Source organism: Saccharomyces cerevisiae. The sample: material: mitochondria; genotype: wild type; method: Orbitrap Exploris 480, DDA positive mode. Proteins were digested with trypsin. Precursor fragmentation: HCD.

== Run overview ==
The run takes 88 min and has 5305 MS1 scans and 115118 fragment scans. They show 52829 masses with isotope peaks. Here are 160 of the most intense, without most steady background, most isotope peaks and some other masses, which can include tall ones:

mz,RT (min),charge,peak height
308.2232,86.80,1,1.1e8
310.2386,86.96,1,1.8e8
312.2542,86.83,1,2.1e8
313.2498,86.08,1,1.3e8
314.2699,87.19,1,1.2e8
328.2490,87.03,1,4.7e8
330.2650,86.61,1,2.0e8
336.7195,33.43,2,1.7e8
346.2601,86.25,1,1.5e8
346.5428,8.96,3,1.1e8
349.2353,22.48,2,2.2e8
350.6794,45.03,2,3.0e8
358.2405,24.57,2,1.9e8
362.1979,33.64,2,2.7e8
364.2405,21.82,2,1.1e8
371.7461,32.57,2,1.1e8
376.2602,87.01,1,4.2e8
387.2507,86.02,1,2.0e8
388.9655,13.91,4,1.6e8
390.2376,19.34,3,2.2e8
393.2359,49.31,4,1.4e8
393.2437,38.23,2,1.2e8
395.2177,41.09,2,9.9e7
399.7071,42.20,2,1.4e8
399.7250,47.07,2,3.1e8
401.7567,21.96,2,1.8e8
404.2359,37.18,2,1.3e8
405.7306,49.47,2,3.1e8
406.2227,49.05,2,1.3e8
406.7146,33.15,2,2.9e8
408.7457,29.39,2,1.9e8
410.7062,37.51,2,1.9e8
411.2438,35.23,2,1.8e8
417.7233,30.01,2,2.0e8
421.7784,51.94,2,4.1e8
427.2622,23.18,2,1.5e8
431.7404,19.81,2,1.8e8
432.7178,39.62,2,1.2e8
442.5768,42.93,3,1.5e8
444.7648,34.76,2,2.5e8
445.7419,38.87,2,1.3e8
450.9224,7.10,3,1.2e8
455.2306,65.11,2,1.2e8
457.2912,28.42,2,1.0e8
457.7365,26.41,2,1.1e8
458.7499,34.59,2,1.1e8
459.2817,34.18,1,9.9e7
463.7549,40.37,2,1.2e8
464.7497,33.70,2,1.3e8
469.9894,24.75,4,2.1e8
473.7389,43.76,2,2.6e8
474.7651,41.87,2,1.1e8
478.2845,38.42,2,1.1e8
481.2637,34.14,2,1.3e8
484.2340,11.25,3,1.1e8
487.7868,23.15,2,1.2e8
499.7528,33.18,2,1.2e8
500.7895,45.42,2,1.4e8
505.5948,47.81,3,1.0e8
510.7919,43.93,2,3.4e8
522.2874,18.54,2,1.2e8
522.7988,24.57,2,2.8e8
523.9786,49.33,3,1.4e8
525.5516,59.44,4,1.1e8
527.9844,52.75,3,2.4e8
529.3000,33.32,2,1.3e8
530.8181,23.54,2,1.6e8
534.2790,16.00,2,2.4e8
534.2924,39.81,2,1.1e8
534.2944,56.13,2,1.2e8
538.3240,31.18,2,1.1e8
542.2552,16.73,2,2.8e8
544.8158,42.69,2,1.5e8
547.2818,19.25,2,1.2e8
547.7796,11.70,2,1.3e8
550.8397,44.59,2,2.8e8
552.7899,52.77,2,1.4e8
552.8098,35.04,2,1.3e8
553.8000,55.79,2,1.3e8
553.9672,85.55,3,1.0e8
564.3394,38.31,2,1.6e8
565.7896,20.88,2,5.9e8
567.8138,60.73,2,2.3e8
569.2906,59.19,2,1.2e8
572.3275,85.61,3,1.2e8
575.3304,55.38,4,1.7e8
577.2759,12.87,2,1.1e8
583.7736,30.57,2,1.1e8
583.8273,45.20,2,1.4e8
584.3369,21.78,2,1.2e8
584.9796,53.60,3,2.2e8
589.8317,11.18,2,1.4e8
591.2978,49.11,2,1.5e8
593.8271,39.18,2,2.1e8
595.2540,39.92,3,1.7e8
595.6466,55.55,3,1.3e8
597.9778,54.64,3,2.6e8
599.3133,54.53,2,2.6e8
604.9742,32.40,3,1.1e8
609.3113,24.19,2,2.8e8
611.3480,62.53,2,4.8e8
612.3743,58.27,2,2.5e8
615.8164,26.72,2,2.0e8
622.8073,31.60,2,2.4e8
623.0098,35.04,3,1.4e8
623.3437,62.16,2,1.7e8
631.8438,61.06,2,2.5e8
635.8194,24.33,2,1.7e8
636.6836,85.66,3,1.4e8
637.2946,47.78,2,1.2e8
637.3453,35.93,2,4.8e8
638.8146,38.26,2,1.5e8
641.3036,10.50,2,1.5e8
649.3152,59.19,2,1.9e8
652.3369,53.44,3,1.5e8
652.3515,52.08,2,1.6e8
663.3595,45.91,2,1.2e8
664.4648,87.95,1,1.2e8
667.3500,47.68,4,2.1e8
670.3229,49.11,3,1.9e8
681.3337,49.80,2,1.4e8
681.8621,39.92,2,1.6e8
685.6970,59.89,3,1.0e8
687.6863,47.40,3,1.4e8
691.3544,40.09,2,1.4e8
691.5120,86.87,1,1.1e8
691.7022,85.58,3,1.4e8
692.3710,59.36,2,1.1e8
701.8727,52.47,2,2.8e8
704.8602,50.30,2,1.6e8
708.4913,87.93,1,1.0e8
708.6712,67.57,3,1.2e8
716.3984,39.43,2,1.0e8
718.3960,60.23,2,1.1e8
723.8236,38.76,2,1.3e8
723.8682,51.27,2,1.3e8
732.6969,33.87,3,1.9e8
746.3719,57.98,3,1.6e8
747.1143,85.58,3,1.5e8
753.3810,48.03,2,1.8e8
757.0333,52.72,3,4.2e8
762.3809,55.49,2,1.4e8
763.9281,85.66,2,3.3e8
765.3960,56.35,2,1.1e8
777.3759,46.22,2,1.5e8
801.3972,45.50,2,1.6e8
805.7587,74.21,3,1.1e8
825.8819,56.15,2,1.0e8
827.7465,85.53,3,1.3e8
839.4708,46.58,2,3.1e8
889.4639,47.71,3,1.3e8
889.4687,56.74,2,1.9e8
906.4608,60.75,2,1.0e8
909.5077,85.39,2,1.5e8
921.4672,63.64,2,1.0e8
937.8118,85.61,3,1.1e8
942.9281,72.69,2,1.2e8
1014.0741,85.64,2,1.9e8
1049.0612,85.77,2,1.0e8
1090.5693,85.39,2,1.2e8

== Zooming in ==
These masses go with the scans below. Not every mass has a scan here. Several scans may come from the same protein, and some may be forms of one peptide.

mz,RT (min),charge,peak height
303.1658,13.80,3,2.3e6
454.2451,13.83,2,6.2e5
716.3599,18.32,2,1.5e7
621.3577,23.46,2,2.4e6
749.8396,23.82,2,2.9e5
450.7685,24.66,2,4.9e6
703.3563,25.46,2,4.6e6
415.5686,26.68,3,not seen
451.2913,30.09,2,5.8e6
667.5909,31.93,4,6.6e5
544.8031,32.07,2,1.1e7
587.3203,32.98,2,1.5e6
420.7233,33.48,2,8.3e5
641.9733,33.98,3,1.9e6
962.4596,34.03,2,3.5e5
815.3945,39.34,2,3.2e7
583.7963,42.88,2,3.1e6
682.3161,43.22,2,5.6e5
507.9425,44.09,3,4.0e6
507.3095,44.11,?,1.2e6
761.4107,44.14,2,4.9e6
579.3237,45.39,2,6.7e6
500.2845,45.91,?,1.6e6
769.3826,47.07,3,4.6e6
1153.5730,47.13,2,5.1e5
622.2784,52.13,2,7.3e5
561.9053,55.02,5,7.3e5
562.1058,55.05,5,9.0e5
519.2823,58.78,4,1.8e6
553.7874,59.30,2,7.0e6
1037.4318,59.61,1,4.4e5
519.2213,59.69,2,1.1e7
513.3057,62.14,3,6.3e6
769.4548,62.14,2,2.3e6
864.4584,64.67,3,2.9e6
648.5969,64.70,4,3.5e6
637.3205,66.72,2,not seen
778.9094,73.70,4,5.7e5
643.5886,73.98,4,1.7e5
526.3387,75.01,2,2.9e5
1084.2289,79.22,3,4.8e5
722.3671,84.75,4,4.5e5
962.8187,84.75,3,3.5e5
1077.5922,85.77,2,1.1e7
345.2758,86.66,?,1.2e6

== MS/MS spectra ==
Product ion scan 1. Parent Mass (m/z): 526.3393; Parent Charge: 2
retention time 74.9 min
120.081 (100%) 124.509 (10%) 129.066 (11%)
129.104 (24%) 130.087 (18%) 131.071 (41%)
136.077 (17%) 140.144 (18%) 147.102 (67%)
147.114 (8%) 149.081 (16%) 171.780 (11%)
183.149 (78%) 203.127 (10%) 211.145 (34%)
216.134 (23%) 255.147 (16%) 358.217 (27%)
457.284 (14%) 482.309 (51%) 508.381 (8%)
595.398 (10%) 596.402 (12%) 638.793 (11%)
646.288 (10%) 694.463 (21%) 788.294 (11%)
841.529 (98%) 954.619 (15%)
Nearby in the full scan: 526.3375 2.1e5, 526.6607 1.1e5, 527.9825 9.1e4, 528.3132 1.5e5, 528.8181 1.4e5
What each peak is: 482.309 y4, 595.398 y5 +L, 694.463 y6 +V, 841.529 y7 +F, 954.619 y8 +I, 211.145 b2 +PI, 358.217 b3 +F, 457.284 b4 +V, 255.147 y2-NH3, 183.149 a2, 120.081 immonium F
What it could be:
1) PIFVLPLPR - almost certain, 99%

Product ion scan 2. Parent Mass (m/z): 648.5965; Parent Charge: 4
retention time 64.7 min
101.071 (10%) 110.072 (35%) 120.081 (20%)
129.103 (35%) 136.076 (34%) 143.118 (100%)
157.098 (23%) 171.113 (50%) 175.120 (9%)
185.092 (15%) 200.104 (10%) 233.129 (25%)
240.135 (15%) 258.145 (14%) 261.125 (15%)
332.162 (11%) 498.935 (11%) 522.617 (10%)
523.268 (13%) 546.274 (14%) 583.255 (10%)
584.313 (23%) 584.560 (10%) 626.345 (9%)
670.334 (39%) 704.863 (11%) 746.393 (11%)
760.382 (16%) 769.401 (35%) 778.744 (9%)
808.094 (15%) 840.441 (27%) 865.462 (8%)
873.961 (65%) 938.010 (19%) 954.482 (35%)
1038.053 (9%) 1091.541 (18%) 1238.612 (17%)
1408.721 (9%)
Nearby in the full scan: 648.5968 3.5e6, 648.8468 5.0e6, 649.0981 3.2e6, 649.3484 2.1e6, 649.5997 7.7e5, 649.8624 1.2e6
What each peak is: 175.120 y1 +R, 523.268 y4 +NSF, 670.334 y5 +F, 769.401 y6 +V, 840.441 y7 +A, 954.482 y8 +N, 1091.541 y9 +H, 546.274 y9 2+, 1238.612 y10 +F, 1408.721 y12 +GI, 704.863 y12 2+, 873.961 y15 2+ +PLQ, 938.010 y16 2+ +K, 746.393 y19 3+ +YAQ, 778.744 y20 3+ +P, 584.313 y20 4+, 171.113 b2 +AV, 258.145 b3 +S, 760.382 y13-NH3 2+, 240.135 b3-H2O, 143.118 a2, 157.098 int SP-CO, 185.092 int SP, 200.104 int AQ, 233.129 int PY-CO, 261.125 int PY, 332.162 int PYA, 101.071 immonium Q, 110.072 immonium H, 120.081 immonium F, 136.076 immonium Y, 584.560 y20 4+ isotope
What it could be:
1) AVSPYAQKPLQGIFHNAVFNSFR - almost certain, 99%

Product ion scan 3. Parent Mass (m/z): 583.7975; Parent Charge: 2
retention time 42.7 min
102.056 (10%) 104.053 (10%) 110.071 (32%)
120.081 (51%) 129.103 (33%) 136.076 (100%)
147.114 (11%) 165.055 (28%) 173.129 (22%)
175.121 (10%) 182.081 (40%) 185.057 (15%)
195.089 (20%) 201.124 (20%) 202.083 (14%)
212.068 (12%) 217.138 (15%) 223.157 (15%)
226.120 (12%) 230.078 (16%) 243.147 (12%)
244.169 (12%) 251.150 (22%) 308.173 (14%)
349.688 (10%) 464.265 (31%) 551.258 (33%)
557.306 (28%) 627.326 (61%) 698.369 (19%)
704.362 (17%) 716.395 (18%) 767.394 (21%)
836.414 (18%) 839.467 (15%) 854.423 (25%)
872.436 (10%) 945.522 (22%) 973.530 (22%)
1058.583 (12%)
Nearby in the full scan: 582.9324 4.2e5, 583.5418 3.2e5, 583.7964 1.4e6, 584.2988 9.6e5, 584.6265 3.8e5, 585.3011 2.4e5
What each peak is: 182.081 y1 +Y, 251.150 b2 +HI, 464.265 b4 +VN, 627.326 b5 +Y, 698.369 b6 +A, 349.688 b6 2+, 872.436 b8 +SS, 767.394 b7-H2O, 854.423 b8-H2O, 223.157 a2, 173.129 int SL-CO, 201.124 int SL, 110.071 immonium H, 136.076 immonium Y
What it could be:
1) HIVNYASSLY - almost certain, 99%

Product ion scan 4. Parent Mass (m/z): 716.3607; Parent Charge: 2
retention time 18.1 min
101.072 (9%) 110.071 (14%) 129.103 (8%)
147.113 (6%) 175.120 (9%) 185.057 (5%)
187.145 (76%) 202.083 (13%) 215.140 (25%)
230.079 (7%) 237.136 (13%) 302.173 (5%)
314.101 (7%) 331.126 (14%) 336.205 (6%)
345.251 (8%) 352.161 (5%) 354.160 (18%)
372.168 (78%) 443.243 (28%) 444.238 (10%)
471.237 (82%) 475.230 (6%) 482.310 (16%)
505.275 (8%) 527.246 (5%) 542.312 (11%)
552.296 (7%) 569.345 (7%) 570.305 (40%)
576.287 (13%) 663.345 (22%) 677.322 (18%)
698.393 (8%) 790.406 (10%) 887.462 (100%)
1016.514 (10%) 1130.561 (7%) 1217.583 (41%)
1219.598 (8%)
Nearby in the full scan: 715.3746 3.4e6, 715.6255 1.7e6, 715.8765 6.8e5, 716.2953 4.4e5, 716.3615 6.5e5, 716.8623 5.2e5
What each peak is: 175.120 y1 +R, 475.230 y4 +GNE, 576.287 y5 +T, 677.322 y6 +T, 790.406 y7 +L, 887.462 y8 +P, 444.238 y8 2+, 1016.514 y9 +E, 1130.561 y10 +N, 1217.583 y11 +S, 215.140 b2 +TI, 302.173 b3 +S, 527.246 b5-H2O, 187.145 a2, 202.083 int SN, 331.126 int SNE
What it could be:
1) TISNEPLTTGNER - almost certain, 99%

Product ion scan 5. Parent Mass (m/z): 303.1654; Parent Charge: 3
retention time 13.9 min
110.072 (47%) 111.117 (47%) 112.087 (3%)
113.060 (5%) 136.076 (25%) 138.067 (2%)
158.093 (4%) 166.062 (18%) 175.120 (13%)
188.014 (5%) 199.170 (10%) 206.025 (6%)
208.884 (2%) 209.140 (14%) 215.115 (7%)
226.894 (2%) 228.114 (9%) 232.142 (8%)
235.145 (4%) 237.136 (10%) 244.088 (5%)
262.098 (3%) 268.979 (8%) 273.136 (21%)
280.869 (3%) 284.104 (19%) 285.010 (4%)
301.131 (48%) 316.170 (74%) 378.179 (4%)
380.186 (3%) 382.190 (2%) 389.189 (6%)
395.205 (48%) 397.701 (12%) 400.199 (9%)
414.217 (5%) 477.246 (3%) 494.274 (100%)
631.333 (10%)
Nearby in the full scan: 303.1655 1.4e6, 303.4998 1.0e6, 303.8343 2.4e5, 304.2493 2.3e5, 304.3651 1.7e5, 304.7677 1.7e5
What each peak is: 175.120 y1 +R, 232.142 y2 +G, 395.205 y3 +Y, 494.274 y4 +V, 631.333 y5 +H, 316.170 y5 2+, 397.701 y6 2+ +Y, 414.217 b3 +IYH, 158.093 y1-NH3, 215.115 y2-NH3, 378.179 y3-NH3, 477.246 y4-NH3, 389.189 y6-NH3 2+, 209.140 int HV-CO, 237.136 int HV, 273.136 int YH-CO, 301.131 int YH, 400.199 int YHV, 110.072 immonium H, 112.087 immonium R-NH3, 136.076 immonium Y
What it could be:
1) IYHVYGR - almost certain, 99%

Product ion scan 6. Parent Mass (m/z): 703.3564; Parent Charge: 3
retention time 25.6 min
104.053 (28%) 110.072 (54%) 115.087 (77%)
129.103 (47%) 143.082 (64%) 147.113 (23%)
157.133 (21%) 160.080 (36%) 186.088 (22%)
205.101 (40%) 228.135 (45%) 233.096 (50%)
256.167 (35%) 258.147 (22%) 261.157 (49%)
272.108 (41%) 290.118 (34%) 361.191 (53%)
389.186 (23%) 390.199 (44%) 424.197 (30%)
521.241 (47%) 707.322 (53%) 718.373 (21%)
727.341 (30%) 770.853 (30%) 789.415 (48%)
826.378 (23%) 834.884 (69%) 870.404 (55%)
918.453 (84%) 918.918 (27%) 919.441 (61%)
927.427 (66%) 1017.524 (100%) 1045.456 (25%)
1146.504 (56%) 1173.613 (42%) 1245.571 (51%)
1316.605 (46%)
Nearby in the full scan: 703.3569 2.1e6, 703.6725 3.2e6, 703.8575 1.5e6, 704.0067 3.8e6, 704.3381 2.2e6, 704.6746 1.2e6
What each peak is: 147.113 y1 +K, 718.373 y6, 789.415 y7 +A, 918.453 y8 +E, 1017.524 y9 +V, 1173.613 y11 +GV, 129.103 y1-H2O, 104.053 immonium M
What it could be:
1) TGSTEPKMTGVVEANQIESK isolated at M+2 - highly likely, 90%

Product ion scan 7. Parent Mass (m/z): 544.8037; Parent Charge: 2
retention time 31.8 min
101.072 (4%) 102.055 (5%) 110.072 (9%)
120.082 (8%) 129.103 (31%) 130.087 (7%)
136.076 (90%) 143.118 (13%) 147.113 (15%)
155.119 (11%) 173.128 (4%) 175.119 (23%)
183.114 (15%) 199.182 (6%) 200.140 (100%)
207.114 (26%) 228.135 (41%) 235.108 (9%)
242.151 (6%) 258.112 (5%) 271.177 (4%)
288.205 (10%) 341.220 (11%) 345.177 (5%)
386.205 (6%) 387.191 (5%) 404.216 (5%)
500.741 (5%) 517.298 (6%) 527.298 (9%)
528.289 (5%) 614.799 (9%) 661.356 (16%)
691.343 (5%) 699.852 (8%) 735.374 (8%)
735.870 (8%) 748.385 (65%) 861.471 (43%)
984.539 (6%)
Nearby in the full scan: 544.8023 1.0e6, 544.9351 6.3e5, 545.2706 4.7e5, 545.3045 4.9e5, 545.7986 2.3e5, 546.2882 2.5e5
What each peak is: 147.113 y1 +K, 404.216 y3 +QE, 517.298 y4 +L, 661.356 y6 +GS, 748.385 y7 +S, 861.471 y8 +I, 228.135 b2 +NL, 341.220 b3 +I, 129.103 y1-H2O, 130.087 y1-NH3, 386.205 y3-H2O, 387.191 y3-NH3, 200.140 a2, 242.151 int LQ, 345.177 int ISGS, 101.072 immonium Q, 102.055 immonium E
What it could be:
1) NLISGSLQEK - almost certain, 99%

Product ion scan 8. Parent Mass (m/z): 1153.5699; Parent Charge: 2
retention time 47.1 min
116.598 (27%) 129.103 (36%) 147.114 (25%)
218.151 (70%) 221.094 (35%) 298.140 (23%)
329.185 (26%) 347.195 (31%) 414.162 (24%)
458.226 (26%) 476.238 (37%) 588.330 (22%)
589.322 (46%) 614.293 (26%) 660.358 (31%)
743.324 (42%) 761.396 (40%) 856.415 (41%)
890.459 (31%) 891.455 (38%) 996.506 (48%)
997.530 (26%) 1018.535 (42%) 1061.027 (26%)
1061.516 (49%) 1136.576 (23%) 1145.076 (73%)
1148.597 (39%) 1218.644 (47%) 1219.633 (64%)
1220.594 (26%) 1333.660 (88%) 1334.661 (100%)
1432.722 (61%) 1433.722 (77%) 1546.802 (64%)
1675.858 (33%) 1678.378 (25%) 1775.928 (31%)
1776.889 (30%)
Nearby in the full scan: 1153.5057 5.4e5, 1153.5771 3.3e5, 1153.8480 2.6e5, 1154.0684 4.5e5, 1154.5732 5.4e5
What each peak is: 147.114 y1 +K, 218.151 y2 +A, 347.195 y3 +E, 476.238 y4 +E, 589.322 y5 +L, 660.358 y6 +A, 761.396 y7 +T, 890.459 y8 +E, 1018.535 y9 +K, 1218.644 y11 +AE, 1333.660 y12 +D, 1432.722 y13 +V, 1775.928 y16 +TEL, 129.103 y1-H2O, 329.185 y3-H2O, 458.226 y4-H2O, 298.140 b3-H2O, 614.293 b7-H2O, 743.324 b8-H2O, 856.415 b9-H2O, 1145.076 prec-NH3 2+, 1334.661 y12 isotope, 1433.722 y13 isotope
What it could be:
1) VSESGATELVDAEKETALEEAK - almost certain, 99%

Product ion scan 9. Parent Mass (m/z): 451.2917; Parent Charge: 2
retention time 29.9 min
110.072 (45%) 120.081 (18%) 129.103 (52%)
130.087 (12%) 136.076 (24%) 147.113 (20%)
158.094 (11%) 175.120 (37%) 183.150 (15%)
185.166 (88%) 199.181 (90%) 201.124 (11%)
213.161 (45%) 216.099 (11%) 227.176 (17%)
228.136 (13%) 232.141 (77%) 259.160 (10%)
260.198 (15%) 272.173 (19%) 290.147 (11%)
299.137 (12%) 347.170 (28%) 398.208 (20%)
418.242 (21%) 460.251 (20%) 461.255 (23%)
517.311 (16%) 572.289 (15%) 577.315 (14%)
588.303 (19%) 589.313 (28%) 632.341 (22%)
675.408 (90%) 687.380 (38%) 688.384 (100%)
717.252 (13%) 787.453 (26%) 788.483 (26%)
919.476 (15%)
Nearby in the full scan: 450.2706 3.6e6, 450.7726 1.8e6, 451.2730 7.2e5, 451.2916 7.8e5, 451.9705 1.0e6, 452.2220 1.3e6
What each peak is: 147.113 y1 +K, 260.198 y2 +L, 675.408 y6, 788.483 y7 +L, 227.176 b2 +LL, 129.103 y1-H2O, 130.087 y1-NH3, 199.181 a2
What it could be:
1) LLSQTVLK - more likely than not, 70%

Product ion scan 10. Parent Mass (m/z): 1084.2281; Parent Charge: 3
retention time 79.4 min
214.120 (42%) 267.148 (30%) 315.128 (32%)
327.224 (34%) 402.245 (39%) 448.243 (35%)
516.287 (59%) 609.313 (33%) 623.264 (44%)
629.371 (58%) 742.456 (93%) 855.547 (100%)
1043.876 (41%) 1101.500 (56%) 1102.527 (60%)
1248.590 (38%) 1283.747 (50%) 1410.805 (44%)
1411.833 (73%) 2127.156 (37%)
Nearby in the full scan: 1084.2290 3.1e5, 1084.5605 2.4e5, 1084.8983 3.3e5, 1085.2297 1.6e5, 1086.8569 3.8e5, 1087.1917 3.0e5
What each peak is: 402.245 y3 +VQR, 516.287 y4 +N, 629.371 y5 +L, 742.456 y6 +L, 1410.805 y12, 1101.500 b10, 214.120 int NV, 315.128 int QDA
What it could be:
1) GIVFM[Oxidation]N[Deamidated]GHVEPDTNVNVQDAQLLLLNVQR - highly likely, 90%

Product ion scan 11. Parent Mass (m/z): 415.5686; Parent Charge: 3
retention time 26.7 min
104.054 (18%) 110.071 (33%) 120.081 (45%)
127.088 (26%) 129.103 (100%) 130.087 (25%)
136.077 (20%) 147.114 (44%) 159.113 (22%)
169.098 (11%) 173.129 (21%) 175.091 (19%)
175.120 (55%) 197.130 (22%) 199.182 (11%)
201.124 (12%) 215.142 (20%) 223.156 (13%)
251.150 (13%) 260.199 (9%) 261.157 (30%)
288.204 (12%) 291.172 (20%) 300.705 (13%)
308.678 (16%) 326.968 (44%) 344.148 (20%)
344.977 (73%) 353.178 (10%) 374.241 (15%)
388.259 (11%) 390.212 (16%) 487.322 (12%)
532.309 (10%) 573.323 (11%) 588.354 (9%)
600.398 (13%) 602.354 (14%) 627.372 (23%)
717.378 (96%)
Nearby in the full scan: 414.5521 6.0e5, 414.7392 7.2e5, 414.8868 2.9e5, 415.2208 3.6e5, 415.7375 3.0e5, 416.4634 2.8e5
What each peak is: no assignments
What it could be: no reliable match

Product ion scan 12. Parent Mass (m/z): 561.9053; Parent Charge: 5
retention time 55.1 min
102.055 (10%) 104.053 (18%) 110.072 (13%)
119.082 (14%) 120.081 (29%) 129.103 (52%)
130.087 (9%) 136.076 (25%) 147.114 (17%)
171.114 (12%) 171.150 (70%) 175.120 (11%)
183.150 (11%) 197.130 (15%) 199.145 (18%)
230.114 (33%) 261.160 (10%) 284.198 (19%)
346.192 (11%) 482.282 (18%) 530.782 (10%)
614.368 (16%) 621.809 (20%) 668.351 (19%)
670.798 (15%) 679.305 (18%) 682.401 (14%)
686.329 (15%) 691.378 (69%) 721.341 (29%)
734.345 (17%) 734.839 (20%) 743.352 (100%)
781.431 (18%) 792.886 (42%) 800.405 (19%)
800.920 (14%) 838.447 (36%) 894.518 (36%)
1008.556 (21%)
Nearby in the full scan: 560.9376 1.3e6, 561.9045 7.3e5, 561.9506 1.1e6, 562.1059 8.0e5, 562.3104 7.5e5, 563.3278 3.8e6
What each peak is: 175.120 y1 +R, 614.368 y5, 530.782 y9 2+, 800.405 y14 2+, 686.329 y12-H2O 2+, 743.352 y13-NH3 2+, 102.055 immonium E, 104.053 immonium M, 110.072 immonium H
What it could be:
1) QILSHATDLVKPLAEESMEVDKVPR - about even, 60%

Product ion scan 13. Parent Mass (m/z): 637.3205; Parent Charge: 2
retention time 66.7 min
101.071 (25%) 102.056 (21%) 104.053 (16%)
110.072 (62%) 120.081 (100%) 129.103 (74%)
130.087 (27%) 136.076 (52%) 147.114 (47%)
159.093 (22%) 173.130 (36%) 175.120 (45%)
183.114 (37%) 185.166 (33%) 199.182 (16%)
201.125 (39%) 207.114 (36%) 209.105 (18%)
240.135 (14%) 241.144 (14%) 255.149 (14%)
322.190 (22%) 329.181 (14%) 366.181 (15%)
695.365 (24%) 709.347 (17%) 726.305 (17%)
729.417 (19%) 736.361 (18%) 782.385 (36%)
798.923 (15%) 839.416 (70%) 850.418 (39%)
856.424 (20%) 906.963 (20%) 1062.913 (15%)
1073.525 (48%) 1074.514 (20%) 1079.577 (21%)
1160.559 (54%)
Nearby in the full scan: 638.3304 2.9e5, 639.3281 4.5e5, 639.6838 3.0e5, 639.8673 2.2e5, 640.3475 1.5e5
What each peak is: 175.120 y1 +R, 322.190 y2 +F, 695.365 y5 +LME, 782.385 y6 +S, 839.416 y7 +G, 1073.525 y9 +SF, 1160.559 y10 +S, 201.125 b2 +IS, 183.114 b2-H2O, 173.130 a2, 102.056 immonium E, 104.053 immonium M, 120.081 immonium F
What it could be:
1) ISSFGSLMEFR - almost certain, 99%

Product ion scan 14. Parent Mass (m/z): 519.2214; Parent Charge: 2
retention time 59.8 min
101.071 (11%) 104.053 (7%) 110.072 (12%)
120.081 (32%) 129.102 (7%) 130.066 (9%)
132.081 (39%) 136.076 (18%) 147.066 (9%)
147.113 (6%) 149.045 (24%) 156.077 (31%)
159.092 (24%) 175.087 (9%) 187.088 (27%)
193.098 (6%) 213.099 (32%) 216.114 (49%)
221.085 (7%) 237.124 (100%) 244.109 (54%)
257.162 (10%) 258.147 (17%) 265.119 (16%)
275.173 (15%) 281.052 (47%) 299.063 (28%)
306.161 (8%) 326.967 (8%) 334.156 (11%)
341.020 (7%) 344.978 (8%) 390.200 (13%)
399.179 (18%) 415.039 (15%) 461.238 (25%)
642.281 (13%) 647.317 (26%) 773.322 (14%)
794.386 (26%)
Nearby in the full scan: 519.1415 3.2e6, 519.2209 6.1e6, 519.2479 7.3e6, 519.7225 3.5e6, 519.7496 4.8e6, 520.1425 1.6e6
What each peak is: 156.077 y1 +H, 213.099 y2 +G, 399.179 y3 +W, 642.281 y5 +GW, 773.322 y6 +M, 265.119 b2 +TY, 237.124 a2, 104.053 immonium M, 110.072 immonium H, 136.076 immonium Y, 159.092 immonium W
What it could be:
1) TYMGWWGH - almost certain, 99%

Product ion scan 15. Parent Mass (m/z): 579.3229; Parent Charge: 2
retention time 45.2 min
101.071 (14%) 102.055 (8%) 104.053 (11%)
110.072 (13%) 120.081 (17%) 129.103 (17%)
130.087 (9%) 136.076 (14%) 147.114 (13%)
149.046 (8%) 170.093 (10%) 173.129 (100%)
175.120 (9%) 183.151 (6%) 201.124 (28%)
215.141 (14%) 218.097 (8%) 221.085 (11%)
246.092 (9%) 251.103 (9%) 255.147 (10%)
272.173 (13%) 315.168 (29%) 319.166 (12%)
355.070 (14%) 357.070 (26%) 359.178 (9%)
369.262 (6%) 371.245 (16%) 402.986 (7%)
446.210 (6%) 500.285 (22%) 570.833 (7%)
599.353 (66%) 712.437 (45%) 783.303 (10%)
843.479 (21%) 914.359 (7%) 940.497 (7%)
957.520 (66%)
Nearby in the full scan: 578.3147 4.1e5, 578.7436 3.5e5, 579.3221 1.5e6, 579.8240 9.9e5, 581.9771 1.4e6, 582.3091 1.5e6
What each peak is: 175.120 y1 +R, 272.173 y2 +P, 371.245 y3 +V, 500.285 y4 +E, 599.353 y5 +V, 712.437 y6 +I, 843.479 y7 +M, 957.520 y8 +N, 201.124 b2 +TV, 315.168 b3 +N, 446.210 b4 +M, 255.147 y2-NH3, 940.497 y8-NH3, 173.129 a2, 218.097 int NM-CO, 246.092 int NM, 359.178 int NMI, 102.055 immonium E, 104.053 immonium M
What it could be:
1) TVNMIVEVPR - almost certain, 99%

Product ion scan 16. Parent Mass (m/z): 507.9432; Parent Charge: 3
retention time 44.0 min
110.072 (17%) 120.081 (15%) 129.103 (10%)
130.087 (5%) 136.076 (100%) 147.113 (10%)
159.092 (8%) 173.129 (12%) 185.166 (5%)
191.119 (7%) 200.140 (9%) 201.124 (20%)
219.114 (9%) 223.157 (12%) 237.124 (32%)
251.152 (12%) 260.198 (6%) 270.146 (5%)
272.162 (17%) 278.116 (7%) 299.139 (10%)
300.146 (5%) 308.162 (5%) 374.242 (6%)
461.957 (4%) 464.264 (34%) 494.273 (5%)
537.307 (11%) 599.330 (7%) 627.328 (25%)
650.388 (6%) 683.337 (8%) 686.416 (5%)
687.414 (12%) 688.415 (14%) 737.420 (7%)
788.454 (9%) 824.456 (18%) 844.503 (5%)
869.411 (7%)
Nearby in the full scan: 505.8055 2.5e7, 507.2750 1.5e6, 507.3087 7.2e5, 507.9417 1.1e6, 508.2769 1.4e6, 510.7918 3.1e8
Compared with scan 3, the neutral mass is about 355.23 Da heavier. The peaks in common include that scan's b2, b4 and b5. Moved by the same mass: that scan's y1 to 537.307 (y4 here).
What each peak is: 147.113 y1 +K, 260.198 y2 +L, 374.242 y3 +N, 537.307 y4 +Y, 650.388 y5 +L, 737.420 y6 +S, 824.456 y7 +S, 251.152 b2 +HI, 464.264 b4 +VN, 627.328 b5 +Y, 129.103 y1-H2O, 130.087 y1-NH3, 223.157 a2, 599.330 a5, 173.129 int SL-CO, 201.124 int SL, 278.116 int NY, 110.072 immonium H, 136.076 immonium Y
What it could be:
1) HIVNYASSLYNLK - almost certain, 99%

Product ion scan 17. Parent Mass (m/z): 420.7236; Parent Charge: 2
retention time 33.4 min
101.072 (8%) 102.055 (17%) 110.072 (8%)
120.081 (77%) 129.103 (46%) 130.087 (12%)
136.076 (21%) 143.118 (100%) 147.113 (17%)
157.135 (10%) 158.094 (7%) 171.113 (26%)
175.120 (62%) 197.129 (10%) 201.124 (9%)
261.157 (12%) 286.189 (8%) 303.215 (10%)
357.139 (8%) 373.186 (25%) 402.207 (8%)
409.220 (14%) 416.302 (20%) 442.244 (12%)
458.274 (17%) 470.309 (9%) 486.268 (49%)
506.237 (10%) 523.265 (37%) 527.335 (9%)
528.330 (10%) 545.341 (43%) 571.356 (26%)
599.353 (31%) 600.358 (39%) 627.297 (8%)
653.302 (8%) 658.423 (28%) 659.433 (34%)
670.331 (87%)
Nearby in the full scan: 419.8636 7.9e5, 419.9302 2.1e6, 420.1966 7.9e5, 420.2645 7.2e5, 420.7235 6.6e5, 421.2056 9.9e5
Compared with scan 2, the neutral mass is about 1750.92 Da lighter. Recurring here: scan 2's b2, y1, y4 and y5.
What each peak is: 175.120 y1 +R, 409.220 y3 +SF, 523.265 y4 +N, 670.331 y5 +F, 171.113 b2 +AV, 158.094 y1-NH3, 506.237 y4-NH3, 653.302 y5-NH3, 143.118 a2, 120.081 immonium F
What it could be:
1) AVFNSFR - highly likely, 95%

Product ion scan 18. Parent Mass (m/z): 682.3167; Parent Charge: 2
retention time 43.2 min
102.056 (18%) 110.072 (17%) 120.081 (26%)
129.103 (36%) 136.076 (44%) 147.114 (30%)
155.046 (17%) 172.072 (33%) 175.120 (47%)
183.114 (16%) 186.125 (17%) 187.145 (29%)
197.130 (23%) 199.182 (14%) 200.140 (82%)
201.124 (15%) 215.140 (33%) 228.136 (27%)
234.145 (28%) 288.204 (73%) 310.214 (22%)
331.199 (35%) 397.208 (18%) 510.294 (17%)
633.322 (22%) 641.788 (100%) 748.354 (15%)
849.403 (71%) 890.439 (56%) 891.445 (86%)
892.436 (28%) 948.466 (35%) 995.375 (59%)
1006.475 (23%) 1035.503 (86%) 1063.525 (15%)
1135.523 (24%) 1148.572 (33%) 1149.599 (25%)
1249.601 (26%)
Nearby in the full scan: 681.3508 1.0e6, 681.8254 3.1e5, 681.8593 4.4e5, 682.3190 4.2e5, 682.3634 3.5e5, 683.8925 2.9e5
What each peak is: 147.114 y1 +K, 234.145 y2 +S, 397.208 y3 +Y, 510.294 y4 +L, 1063.525 y8, 172.072 b2 +GN, 129.103 y1-H2O, 155.046 b2-NH3, 102.056 immonium E, 120.081 immonium F, 136.076 immonium Y
What it could be:
1) GNEYNEFLYSK - highly likely, 90%

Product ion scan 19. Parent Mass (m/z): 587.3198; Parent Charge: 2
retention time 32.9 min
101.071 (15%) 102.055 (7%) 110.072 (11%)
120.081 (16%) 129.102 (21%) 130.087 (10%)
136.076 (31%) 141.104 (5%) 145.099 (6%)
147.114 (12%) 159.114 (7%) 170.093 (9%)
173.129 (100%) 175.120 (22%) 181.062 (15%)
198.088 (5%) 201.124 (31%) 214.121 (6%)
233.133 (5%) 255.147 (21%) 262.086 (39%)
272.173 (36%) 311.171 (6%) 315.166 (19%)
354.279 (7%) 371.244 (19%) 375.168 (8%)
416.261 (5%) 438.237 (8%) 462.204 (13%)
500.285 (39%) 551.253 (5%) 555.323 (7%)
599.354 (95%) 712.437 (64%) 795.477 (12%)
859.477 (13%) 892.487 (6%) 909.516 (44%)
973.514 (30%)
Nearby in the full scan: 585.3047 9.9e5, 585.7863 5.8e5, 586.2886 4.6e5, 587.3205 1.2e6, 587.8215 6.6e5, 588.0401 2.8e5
Against scan 15, this peptide measures about 15.99 Da heavier. The peaks in common include scan 15's b2, b3, y1, y2, y3, y4, y5 and y6. Shifted by that mass: that scan's b4 to 462.204, y7 to 859.477, y8 to 973.514.
What each peak is: 175.120 y1 +R, 272.173 y2 +P, 371.244 y3 +V, 500.285 y4 +E, 599.354 y5 +V, 712.437 y6 +I, 859.477 y7 +M[Oxidation], 973.514 y8 +N, 201.124 b2 +TV, 315.166 b3 +N, 462.204 b4 +M[Oxidation], 255.147 y2-NH3, 795.477 y7-CH4SO, 909.516 y8-CH4SO, 173.129 a2, 555.323 prec-CH4SO 2+, 214.121 int VN, 262.086 int NM[Oxidation], 375.168 int NM[Oxidation]I, 102.055 immonium E
What it could be:
1) TVNM[Oxidation]IVEVPR - almost certain, 99%

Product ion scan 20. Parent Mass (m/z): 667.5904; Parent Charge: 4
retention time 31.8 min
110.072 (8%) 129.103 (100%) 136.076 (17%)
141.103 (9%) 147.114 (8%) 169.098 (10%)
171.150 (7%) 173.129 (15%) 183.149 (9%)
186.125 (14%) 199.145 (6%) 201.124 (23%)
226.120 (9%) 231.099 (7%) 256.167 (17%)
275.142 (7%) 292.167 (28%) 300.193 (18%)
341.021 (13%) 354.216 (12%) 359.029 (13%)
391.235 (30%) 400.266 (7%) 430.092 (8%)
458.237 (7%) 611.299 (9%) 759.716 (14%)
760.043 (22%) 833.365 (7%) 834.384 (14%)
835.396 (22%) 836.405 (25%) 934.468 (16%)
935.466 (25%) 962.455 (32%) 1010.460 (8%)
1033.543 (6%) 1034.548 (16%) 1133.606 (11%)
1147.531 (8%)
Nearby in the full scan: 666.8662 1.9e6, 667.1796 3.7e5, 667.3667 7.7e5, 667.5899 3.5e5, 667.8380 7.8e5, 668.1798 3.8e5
What each peak is: 147.114 y1 +K, 1010.460 y8, 1147.531 y9 +H, 962.455 y16 2+, 759.716 y20 3+, 292.167 b2 +YK, 391.235 b3 +V, 129.103 y1-H2O, 275.142 b2-NH3, 226.120 int PAG, 354.216 int PAGK, 110.072 immonium H, 136.076 immonium Y, 760.043 y20 3+ isotope
What it could be:
1) YKVPAGKPLNSFAFHEQYQNSNK - highly likely, 90%

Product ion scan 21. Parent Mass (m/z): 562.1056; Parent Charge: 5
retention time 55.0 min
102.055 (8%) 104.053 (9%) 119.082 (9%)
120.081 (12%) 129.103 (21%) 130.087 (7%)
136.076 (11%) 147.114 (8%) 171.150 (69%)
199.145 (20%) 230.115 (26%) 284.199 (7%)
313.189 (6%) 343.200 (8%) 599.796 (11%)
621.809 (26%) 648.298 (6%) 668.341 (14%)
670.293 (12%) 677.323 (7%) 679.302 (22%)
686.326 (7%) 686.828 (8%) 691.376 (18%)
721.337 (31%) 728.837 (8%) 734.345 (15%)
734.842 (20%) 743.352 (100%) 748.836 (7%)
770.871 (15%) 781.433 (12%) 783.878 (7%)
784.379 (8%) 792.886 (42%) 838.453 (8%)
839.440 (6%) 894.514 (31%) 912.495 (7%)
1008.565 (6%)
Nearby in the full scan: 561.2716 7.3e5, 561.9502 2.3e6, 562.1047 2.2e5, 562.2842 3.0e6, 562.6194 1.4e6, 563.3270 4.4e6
What each peak is: no assignments
What it could be: not identified

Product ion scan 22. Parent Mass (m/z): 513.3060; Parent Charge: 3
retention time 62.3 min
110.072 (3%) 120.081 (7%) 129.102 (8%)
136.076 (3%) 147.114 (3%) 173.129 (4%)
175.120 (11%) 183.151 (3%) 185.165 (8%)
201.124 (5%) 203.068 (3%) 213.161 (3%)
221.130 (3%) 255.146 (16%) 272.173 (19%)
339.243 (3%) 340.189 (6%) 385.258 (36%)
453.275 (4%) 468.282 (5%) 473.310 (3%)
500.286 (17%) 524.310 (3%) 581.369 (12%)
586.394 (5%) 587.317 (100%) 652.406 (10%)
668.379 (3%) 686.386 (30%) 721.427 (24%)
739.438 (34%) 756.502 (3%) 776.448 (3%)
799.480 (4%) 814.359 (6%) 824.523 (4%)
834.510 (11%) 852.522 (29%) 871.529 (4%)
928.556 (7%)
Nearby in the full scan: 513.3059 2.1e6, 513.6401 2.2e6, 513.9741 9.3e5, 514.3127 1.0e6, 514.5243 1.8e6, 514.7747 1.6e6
What each peak is: 175.120 y1 +R, 272.173 y2 +P, 385.258 y3 +I, 500.286 y4 +D, 587.317 y5 +S, 686.386 y6 +V, 339.243 b3 +KPI, 468.282 b4 +E, 581.369 b5 +I, 652.406 b6 +A, 739.438 b7 +S, 852.522 b8 +L, 255.146 y2-NH3, 668.379 y6-H2O, 721.427 b7-H2O, 834.510 b8-H2O, 824.523 a8, 173.129 int SL-CO, 185.165 int LV-CO, 201.124 int SL, 203.068 int SD, 213.161 int LV, 340.189 int PIE, 453.275 int PIEI, 524.310 int PIEIA
What it could be:
1) KPIEIASLVSDIPR - almost certain, 99%

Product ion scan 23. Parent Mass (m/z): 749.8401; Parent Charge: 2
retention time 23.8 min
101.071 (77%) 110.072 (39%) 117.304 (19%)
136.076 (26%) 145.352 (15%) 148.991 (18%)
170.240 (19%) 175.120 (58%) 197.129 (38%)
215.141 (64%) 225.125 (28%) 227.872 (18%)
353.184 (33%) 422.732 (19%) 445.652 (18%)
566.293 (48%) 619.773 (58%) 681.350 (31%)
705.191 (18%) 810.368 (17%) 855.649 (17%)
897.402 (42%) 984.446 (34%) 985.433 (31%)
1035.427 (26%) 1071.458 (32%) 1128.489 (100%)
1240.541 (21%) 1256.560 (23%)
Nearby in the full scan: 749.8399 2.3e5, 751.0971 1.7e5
What each peak is: 175.120 y1 +R, 566.293 y4 +LYD, 810.368 y6 +ED, 897.402 y7 +S, 984.446 y8 +S, 1071.458 y9 +S, 1128.489 y10 +G, 1256.560 y11 +Q, 619.773 y11-H2O 2+, 225.125 b2-H2O, 353.184 b3-H2O, 215.141 a2, 101.071 immonium Q, 136.076 immonium Y
What it could be:
1) ELQGSSSEDLYDR - almost certain, 99%

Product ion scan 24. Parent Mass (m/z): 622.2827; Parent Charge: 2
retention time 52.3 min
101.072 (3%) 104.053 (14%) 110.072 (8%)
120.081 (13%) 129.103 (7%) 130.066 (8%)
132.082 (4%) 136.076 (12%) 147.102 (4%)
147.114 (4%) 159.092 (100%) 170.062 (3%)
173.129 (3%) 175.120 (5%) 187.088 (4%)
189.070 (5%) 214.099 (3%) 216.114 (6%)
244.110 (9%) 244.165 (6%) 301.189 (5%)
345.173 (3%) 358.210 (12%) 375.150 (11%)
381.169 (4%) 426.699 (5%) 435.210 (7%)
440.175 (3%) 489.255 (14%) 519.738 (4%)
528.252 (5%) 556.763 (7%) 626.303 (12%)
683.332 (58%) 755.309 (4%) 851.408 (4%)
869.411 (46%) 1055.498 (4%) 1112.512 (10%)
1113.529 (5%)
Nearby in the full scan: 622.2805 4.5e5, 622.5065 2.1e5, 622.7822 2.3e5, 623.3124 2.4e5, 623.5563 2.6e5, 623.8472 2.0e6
What each peak is: 147.114 y1 +K, 244.165 y2 +P, 301.189 y3 +G, 358.210 y4 +G, 489.255 y5 +M, 626.303 y6 +H, 683.332 y7 +G, 869.411 y8 +W, 435.210 y8 2+, 1055.498 y9 +W, 528.252 y9 2+, 1112.512 y10 +G, 556.763 y10 2+, 189.070 b2 +MG, 375.150 b3 +W, 755.309 b6 +WGH, 129.103 y1-H2O, 426.699 y8-NH3 2+, 519.738 y9-NH3 2+, 216.114 int GW-CO, 244.110 int GW, 381.169 int WGH, 104.053 immonium M, 110.072 immonium H, 159.092 immonium W
What it could be:
1) MGWWGHMGGPK - almost certain, 99%

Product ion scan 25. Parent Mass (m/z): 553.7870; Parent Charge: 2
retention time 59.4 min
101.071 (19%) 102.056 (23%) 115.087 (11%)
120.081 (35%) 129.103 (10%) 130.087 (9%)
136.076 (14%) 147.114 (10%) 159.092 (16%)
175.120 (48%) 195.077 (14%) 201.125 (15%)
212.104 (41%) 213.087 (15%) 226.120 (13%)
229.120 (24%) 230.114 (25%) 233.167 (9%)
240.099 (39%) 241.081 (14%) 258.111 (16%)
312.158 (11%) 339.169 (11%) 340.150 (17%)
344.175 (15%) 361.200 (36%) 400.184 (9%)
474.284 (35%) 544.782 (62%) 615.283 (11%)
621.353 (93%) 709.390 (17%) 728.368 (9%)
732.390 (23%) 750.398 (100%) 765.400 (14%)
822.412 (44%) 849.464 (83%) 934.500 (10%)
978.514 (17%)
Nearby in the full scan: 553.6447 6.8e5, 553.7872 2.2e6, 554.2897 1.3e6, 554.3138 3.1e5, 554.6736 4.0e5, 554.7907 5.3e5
What each peak is: 175.120 y1 +R, 361.200 y2 +W, 474.284 y3 +L, 621.353 y4 +F, 750.398 y5 +E, 849.464 y6 +V, 978.514 y7 +E, 258.111 b2 +QE, 344.175 y2-NH3, 732.390 y5-H2O, 240.099 b2-H2O, 241.081 b2-NH3, 339.169 b3-H2O, 340.150 b3-NH3, 615.283 b5-H2O, 728.368 b6-H2O, 101.071 a1, 230.114 a2, 544.782 prec-H2O 2+, 201.125 int EV-CO, 229.120 int EV, 102.056 immonium E, 120.081 immonium F, 159.092 immonium W
What it could be:
1) QEVEFLWR - almost certain, 99%

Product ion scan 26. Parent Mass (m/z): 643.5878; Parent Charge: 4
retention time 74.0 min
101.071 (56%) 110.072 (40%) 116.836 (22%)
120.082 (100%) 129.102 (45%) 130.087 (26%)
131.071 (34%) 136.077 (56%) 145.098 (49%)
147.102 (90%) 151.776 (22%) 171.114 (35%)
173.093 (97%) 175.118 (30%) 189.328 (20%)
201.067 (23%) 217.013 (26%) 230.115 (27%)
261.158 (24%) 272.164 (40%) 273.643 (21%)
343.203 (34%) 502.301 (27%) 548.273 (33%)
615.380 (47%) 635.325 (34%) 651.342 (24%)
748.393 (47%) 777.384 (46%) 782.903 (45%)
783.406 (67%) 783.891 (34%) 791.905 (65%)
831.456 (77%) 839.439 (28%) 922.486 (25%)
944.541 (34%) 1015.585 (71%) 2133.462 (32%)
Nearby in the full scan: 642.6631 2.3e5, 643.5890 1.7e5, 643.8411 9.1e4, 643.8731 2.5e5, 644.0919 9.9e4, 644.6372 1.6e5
What each peak is: 261.158 y2 +NK, 548.273 y5 +ATD, 777.384 y7 +TQ, 171.114 b2 +VA, 748.393 b13 2+, 791.905 b14 2+ +S, 129.102 y1-H2O, 130.087 y1-NH3, 230.115 y4-H2O 2+, 782.903 b14-H2O 2+, 783.406 b14-NH3 2+, 839.439 b15-H2O 2+, 101.071 immonium Q, 110.072 immonium H, 120.082 immonium F, 136.077 immonium Y
What it could be:
1) VAVHYDVLFSHLNSIVTQATDNK - highly likely, 90%

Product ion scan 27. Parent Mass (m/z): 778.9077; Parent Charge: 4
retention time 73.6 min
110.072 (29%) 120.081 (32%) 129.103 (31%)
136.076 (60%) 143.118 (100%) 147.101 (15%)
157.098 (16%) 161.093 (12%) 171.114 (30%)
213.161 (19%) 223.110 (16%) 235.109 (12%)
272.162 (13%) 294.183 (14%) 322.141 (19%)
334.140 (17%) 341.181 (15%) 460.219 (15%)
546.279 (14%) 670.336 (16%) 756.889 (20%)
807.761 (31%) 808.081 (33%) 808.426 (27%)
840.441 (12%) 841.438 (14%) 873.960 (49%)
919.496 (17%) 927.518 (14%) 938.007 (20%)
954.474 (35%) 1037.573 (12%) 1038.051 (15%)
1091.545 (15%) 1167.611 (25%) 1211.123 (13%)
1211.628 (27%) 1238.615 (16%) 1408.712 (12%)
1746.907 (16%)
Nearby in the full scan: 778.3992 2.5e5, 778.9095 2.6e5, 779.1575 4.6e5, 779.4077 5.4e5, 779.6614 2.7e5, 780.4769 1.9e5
Compared with scan 2, this peptide measures about 521.24 Da heavier. Recurring here: scan 2's y5, y7, y8, y9, y9 2+, y12 and y15 2+.
What each peak is: 670.336 y5, 840.441 y7 +AV, 954.474 y8 +N, 1091.545 y9 +H, 546.279 y9 2+, 1408.712 y12 +GIF, 1746.907 y15 +PLQ, 873.960 y15 2+, 1037.573 y18 2+ +AQK, 1167.611 y20 2+ +PY, 1211.123 y21 2+ +S, 807.761 y21 3+, 171.114 b2 +GI, 272.162 b3 +T, 1238.615 b12, 938.007 b18 2+, 341.181 b4-H2O, 143.118 a2, 235.109 int YA, 322.141 int SYA, 460.219 int PYAQ, 110.072 immonium H, 120.081 immonium F, 136.076 immonium Y, 1211.628 y21 2+ isotope
What it could be:
1) GITSYAVSPYAQKPLQGIFHNAVFNSFR - highly likely, 90%

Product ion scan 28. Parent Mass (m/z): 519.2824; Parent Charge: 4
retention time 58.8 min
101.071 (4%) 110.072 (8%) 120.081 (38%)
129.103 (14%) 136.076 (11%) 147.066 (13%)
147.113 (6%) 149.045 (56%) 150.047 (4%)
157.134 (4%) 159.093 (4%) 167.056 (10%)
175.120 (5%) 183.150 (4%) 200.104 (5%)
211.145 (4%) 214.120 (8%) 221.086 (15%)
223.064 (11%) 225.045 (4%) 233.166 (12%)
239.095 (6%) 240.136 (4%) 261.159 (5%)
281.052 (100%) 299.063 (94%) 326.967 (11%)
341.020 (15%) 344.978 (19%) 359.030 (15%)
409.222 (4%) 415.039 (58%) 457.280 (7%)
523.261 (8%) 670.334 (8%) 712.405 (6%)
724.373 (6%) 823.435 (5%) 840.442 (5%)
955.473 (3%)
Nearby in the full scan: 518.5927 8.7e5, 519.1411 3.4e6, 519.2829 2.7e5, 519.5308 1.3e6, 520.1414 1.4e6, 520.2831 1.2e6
Compared with scan 2, the neutral mass is about 517.26 Da lighter. The peaks in common include scan 2's y1, y4, y5 and y7.
What each peak is: 175.120 y1 +R, 409.222 y3 +SF, 523.261 y4 +N, 670.334 y5 +F, 840.442 y7 +AV, 200.104 b2 +AQ, 261.159 b5-NH3 2+, 101.071 immonium Q, 110.072 immonium H, 120.081 immonium F
What it could be:
1) AQKPLQGIFHNAVFNSFR - highly likely, 90%

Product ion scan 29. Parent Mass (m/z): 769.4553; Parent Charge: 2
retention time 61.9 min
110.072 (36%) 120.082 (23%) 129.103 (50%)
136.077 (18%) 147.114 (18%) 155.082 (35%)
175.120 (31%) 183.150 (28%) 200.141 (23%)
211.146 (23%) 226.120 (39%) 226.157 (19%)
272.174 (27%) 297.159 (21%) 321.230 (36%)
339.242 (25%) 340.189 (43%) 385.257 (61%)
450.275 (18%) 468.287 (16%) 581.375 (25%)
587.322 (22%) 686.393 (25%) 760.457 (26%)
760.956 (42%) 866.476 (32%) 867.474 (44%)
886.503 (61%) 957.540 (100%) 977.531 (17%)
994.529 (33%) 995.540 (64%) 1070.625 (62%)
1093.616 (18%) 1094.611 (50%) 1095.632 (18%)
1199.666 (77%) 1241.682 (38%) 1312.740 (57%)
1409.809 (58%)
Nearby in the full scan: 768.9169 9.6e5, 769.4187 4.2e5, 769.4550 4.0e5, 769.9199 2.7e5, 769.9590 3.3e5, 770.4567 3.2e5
Same neutral mass as scan 22, in a different charge state and at about the same time. The peaks in common include that scan's b3, b4, b5, y1, y2, y3, y5 and y6.
What each peak is: 175.120 y1 +R, 272.174 y2 +P, 385.257 y3 +I, 587.322 y5 +SD, 686.393 y6 +V, 886.503 y8 +SL, 957.540 y9 +A, 1070.625 y10 +I, 1199.666 y11 +E, 1312.740 y12 +I, 1409.809 y13 +P, 226.157 b2 +KP, 339.242 b3 +I, 468.287 b4 +E, 581.375 b5 +I, 321.230 b3-H2O, 450.275 b4-H2O, 760.457 prec-H2O 2+, 760.956 prec-NH3 2+, 183.150 int PI-CO, 211.146 int PI, 340.189 int PIE
What it could be:
1) KPIEIASLVSDIPR - almost certain, 99%

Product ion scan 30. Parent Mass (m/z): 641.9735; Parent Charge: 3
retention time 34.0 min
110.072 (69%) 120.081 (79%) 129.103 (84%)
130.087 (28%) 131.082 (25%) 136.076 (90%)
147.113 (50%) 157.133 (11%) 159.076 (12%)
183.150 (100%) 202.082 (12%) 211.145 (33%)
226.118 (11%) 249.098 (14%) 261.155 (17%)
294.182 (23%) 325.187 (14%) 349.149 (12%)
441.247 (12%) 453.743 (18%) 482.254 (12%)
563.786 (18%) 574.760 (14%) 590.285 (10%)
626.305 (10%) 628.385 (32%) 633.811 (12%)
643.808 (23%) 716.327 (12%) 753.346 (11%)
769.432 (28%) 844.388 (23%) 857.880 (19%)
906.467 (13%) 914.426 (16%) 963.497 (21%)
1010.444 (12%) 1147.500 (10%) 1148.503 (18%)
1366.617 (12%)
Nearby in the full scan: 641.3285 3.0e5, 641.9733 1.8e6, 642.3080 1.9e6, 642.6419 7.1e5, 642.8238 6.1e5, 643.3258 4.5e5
What each peak is: 147.113 y1 +K, 261.155 y2 +N, 131.082 y2 2+, 590.285 y5 +QNS, 753.346 y6 +Y, 1010.444 y8 +EQ, 1147.500 y9 +H, 211.145 b2 +PL, 325.187 b3 +N, 129.103 y1-H2O, 130.087 y1-NH3, 183.150 a2, 202.082 int NS, 349.149 int NSF, 110.072 immonium H, 120.081 immonium F, 136.076 immonium Y
What it could be:
1) PLNSFAFHEQYQNSNK - almost certain, 99%

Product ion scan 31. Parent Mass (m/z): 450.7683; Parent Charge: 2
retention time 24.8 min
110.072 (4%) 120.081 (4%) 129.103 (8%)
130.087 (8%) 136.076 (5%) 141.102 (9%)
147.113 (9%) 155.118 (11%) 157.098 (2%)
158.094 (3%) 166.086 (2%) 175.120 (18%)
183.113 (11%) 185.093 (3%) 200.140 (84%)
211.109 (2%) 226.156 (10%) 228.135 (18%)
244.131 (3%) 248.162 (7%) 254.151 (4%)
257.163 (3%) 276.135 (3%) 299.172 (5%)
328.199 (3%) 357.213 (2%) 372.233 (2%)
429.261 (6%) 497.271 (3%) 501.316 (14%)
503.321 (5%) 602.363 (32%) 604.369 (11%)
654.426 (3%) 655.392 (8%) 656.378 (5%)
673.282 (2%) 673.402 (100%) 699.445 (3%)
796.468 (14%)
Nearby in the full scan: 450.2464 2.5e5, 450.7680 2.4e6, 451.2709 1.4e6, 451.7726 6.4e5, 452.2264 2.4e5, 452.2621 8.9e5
What each peak is: 175.120 y1 +R, 501.316 y5, 602.363 y6 +T, 673.402 y7 +A, 228.135 b2 +NI, 299.172 b3 +A, 158.094 y1-NH3, 257.163 y2-NH3, 655.392 y7-H2O, 656.378 y7-NH3, 328.199 y7-H2O 2+, 211.109 b2-NH3, 200.140 a2
What it could be:
1) NIATGGLVR - almost certain, 99%

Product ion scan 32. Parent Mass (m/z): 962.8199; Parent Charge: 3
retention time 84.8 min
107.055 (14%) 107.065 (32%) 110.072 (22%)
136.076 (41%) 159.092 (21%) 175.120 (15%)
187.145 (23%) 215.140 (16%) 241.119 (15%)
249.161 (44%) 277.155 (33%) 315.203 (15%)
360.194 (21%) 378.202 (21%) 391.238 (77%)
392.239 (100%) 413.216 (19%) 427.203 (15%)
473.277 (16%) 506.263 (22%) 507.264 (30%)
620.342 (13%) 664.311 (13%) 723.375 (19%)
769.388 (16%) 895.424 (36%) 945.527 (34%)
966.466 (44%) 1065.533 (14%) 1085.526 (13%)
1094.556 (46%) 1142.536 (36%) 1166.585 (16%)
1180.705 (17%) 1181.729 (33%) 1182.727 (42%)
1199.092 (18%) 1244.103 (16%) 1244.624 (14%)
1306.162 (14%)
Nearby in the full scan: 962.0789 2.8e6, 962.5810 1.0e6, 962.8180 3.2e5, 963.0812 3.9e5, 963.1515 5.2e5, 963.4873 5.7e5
What each peak is: 413.216 y3 +HEK, 769.388 y6 +LNE, 1094.556 y9 +PLD, 277.155 b2 +YL, 378.202 b3 +T, 1306.162 b23 2+, 360.194 b3-H2O, 473.277 b4-H2O, 249.161 a2, 110.072 immonium H, 136.076 immonium Y
What it could be:
1) YLTLLNGEVGSFFHDVPLDLNEHEK - highly likely, 90%

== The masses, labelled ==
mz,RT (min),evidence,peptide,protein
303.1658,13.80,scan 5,IYHVYGR,NCA2
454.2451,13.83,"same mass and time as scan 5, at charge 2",IYHVYGR,NCA2
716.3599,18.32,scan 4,TISNEPLTTGNER,MRP1
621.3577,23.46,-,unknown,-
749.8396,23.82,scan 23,ELQGSSSEDLYDR,MRX5
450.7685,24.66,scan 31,NIATGGLVR,NCA2
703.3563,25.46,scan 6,TGSTEPKMTGVVEANQIESK isolated at M+2,TIM54
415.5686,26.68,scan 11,unknown,-
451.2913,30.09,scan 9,LLSQTVLK (uncertain),"NCA2, if the peptide is right"
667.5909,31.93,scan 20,YKVPAGKPLNSFAFHEQYQNSNK,PPA2
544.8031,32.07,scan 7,NLISGSLQEK,PPA2
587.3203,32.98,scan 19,TVNM[Oxidation]IVEVPR,PPA2
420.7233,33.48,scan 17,AVFNSFR,QCR8
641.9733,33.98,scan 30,PLNSFAFHEQYQNSNK,PPA2
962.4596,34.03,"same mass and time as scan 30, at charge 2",PLNSFAFHEQYQNSNK,PPA2
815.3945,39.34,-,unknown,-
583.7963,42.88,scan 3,HIVNYASSLY,MRP1
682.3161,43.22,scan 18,GNEYNEFLYSK,QCR8
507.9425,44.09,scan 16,HIVNYASSLYNLK,MRP1
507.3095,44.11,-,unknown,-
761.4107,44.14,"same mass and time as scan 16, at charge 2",HIVNYASSLYNLK,MRP1
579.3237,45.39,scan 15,TVNMIVEVPR,PPA2
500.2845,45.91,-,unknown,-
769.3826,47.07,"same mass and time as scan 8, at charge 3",VSESGATELVDAEKETALEEAK,TIM54
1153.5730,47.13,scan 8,VSESGATELVDAEKETALEEAK,TIM54
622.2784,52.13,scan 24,MGWWGHMGGPK,QCR8
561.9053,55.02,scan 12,QILSHATDLVKPLAEESMEVDKVPR (uncertain),"TIM54, if the peptide is right"
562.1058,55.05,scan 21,unknown,-
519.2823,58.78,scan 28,AQKPLQGIFHNAVFNSFR,QCR8
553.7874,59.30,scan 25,QEVEFLWR,ATP11
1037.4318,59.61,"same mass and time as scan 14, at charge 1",TYMGWWGH,QCR8
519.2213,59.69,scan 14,TYMGWWGH,QCR8
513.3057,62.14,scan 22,KPIEIASLVSDIPR,NCA2
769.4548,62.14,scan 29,KPIEIASLVSDIPR,NCA2
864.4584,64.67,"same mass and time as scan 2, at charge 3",AVSPYAQKPLQGIFHNAVFNSFR,QCR8
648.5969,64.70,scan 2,AVSPYAQKPLQGIFHNAVFNSFR,QCR8
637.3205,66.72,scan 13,ISSFGSLMEFR,MRP1
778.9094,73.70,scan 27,GITSYAVSPYAQKPLQGIFHNAVFNSFR,QCR8
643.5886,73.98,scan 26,VAVHYDVLFSHLNSIVTQATDNK,MRX5
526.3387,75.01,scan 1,PIFVLPLPR,ATP11
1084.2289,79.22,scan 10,GIVFM[Oxidation]N[Deamidated]GHVEPDTNVNVQDAQLLLLNVQR,ATP11
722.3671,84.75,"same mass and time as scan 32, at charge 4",YLTLLNGEVGSFFHDVPLDLNEHEK,PPA2
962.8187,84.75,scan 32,YLTLLNGEVGSFFHDVPLDLNEHEK,PPA2
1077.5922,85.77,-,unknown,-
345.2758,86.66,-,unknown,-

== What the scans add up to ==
- Scans 1, 10 and 25: 3 peptides of Protein ATP11, mitochondrial (ATP11, P32453). These scans cover residues 138-145, 175-183 and 247-275 of its 318 residues.
- Scans 2, 14, 17, 18, 24, 27 and 28: 7 peptides of Cytochrome b-c1 complex subunit 8, mitochondrial (QCR8, P08525). These scans cover residues 8-20, 23-50 and 73-83 of its 94 residues.
- Scans 3, 4, 13 and 16: 4 peptides of Small ribosomal subunit protein mS43 (MRP1, P10662). These scans cover residues 79-91, 125-137 and 143-153 of its 321 residues.
- Scans 5, 22, 29 and 31: 3 peptides of Nuclear control of ATPase protein 2 (NCA2, Q12374). These scans cover residues 214-227, 451-459 and 606-612 of its 616 residues. Scan 9 may belong here too.
- Scans 6 and 8: 2 peptides of Mitochondrial import inner membrane translocase subunit TIM54 (TIM54, P47045). These scans cover residues 269-310 of its 478 residues. Scan 12 may belong here too.
- Scans 7, 15, 19, 20, 30 and 32: 5 peptides of Inorganic pyrophosphatase, mitochondrial (PPA2, P28239). These scans cover residues 50-84, 229-251 and 265-274 of its 310 residues.
- Scans 23 and 26: 2 peptides of MIOREX complex component 5 (MRX5, P47007). These scans cover residues 87-109 and 115-127 of its 382 residues.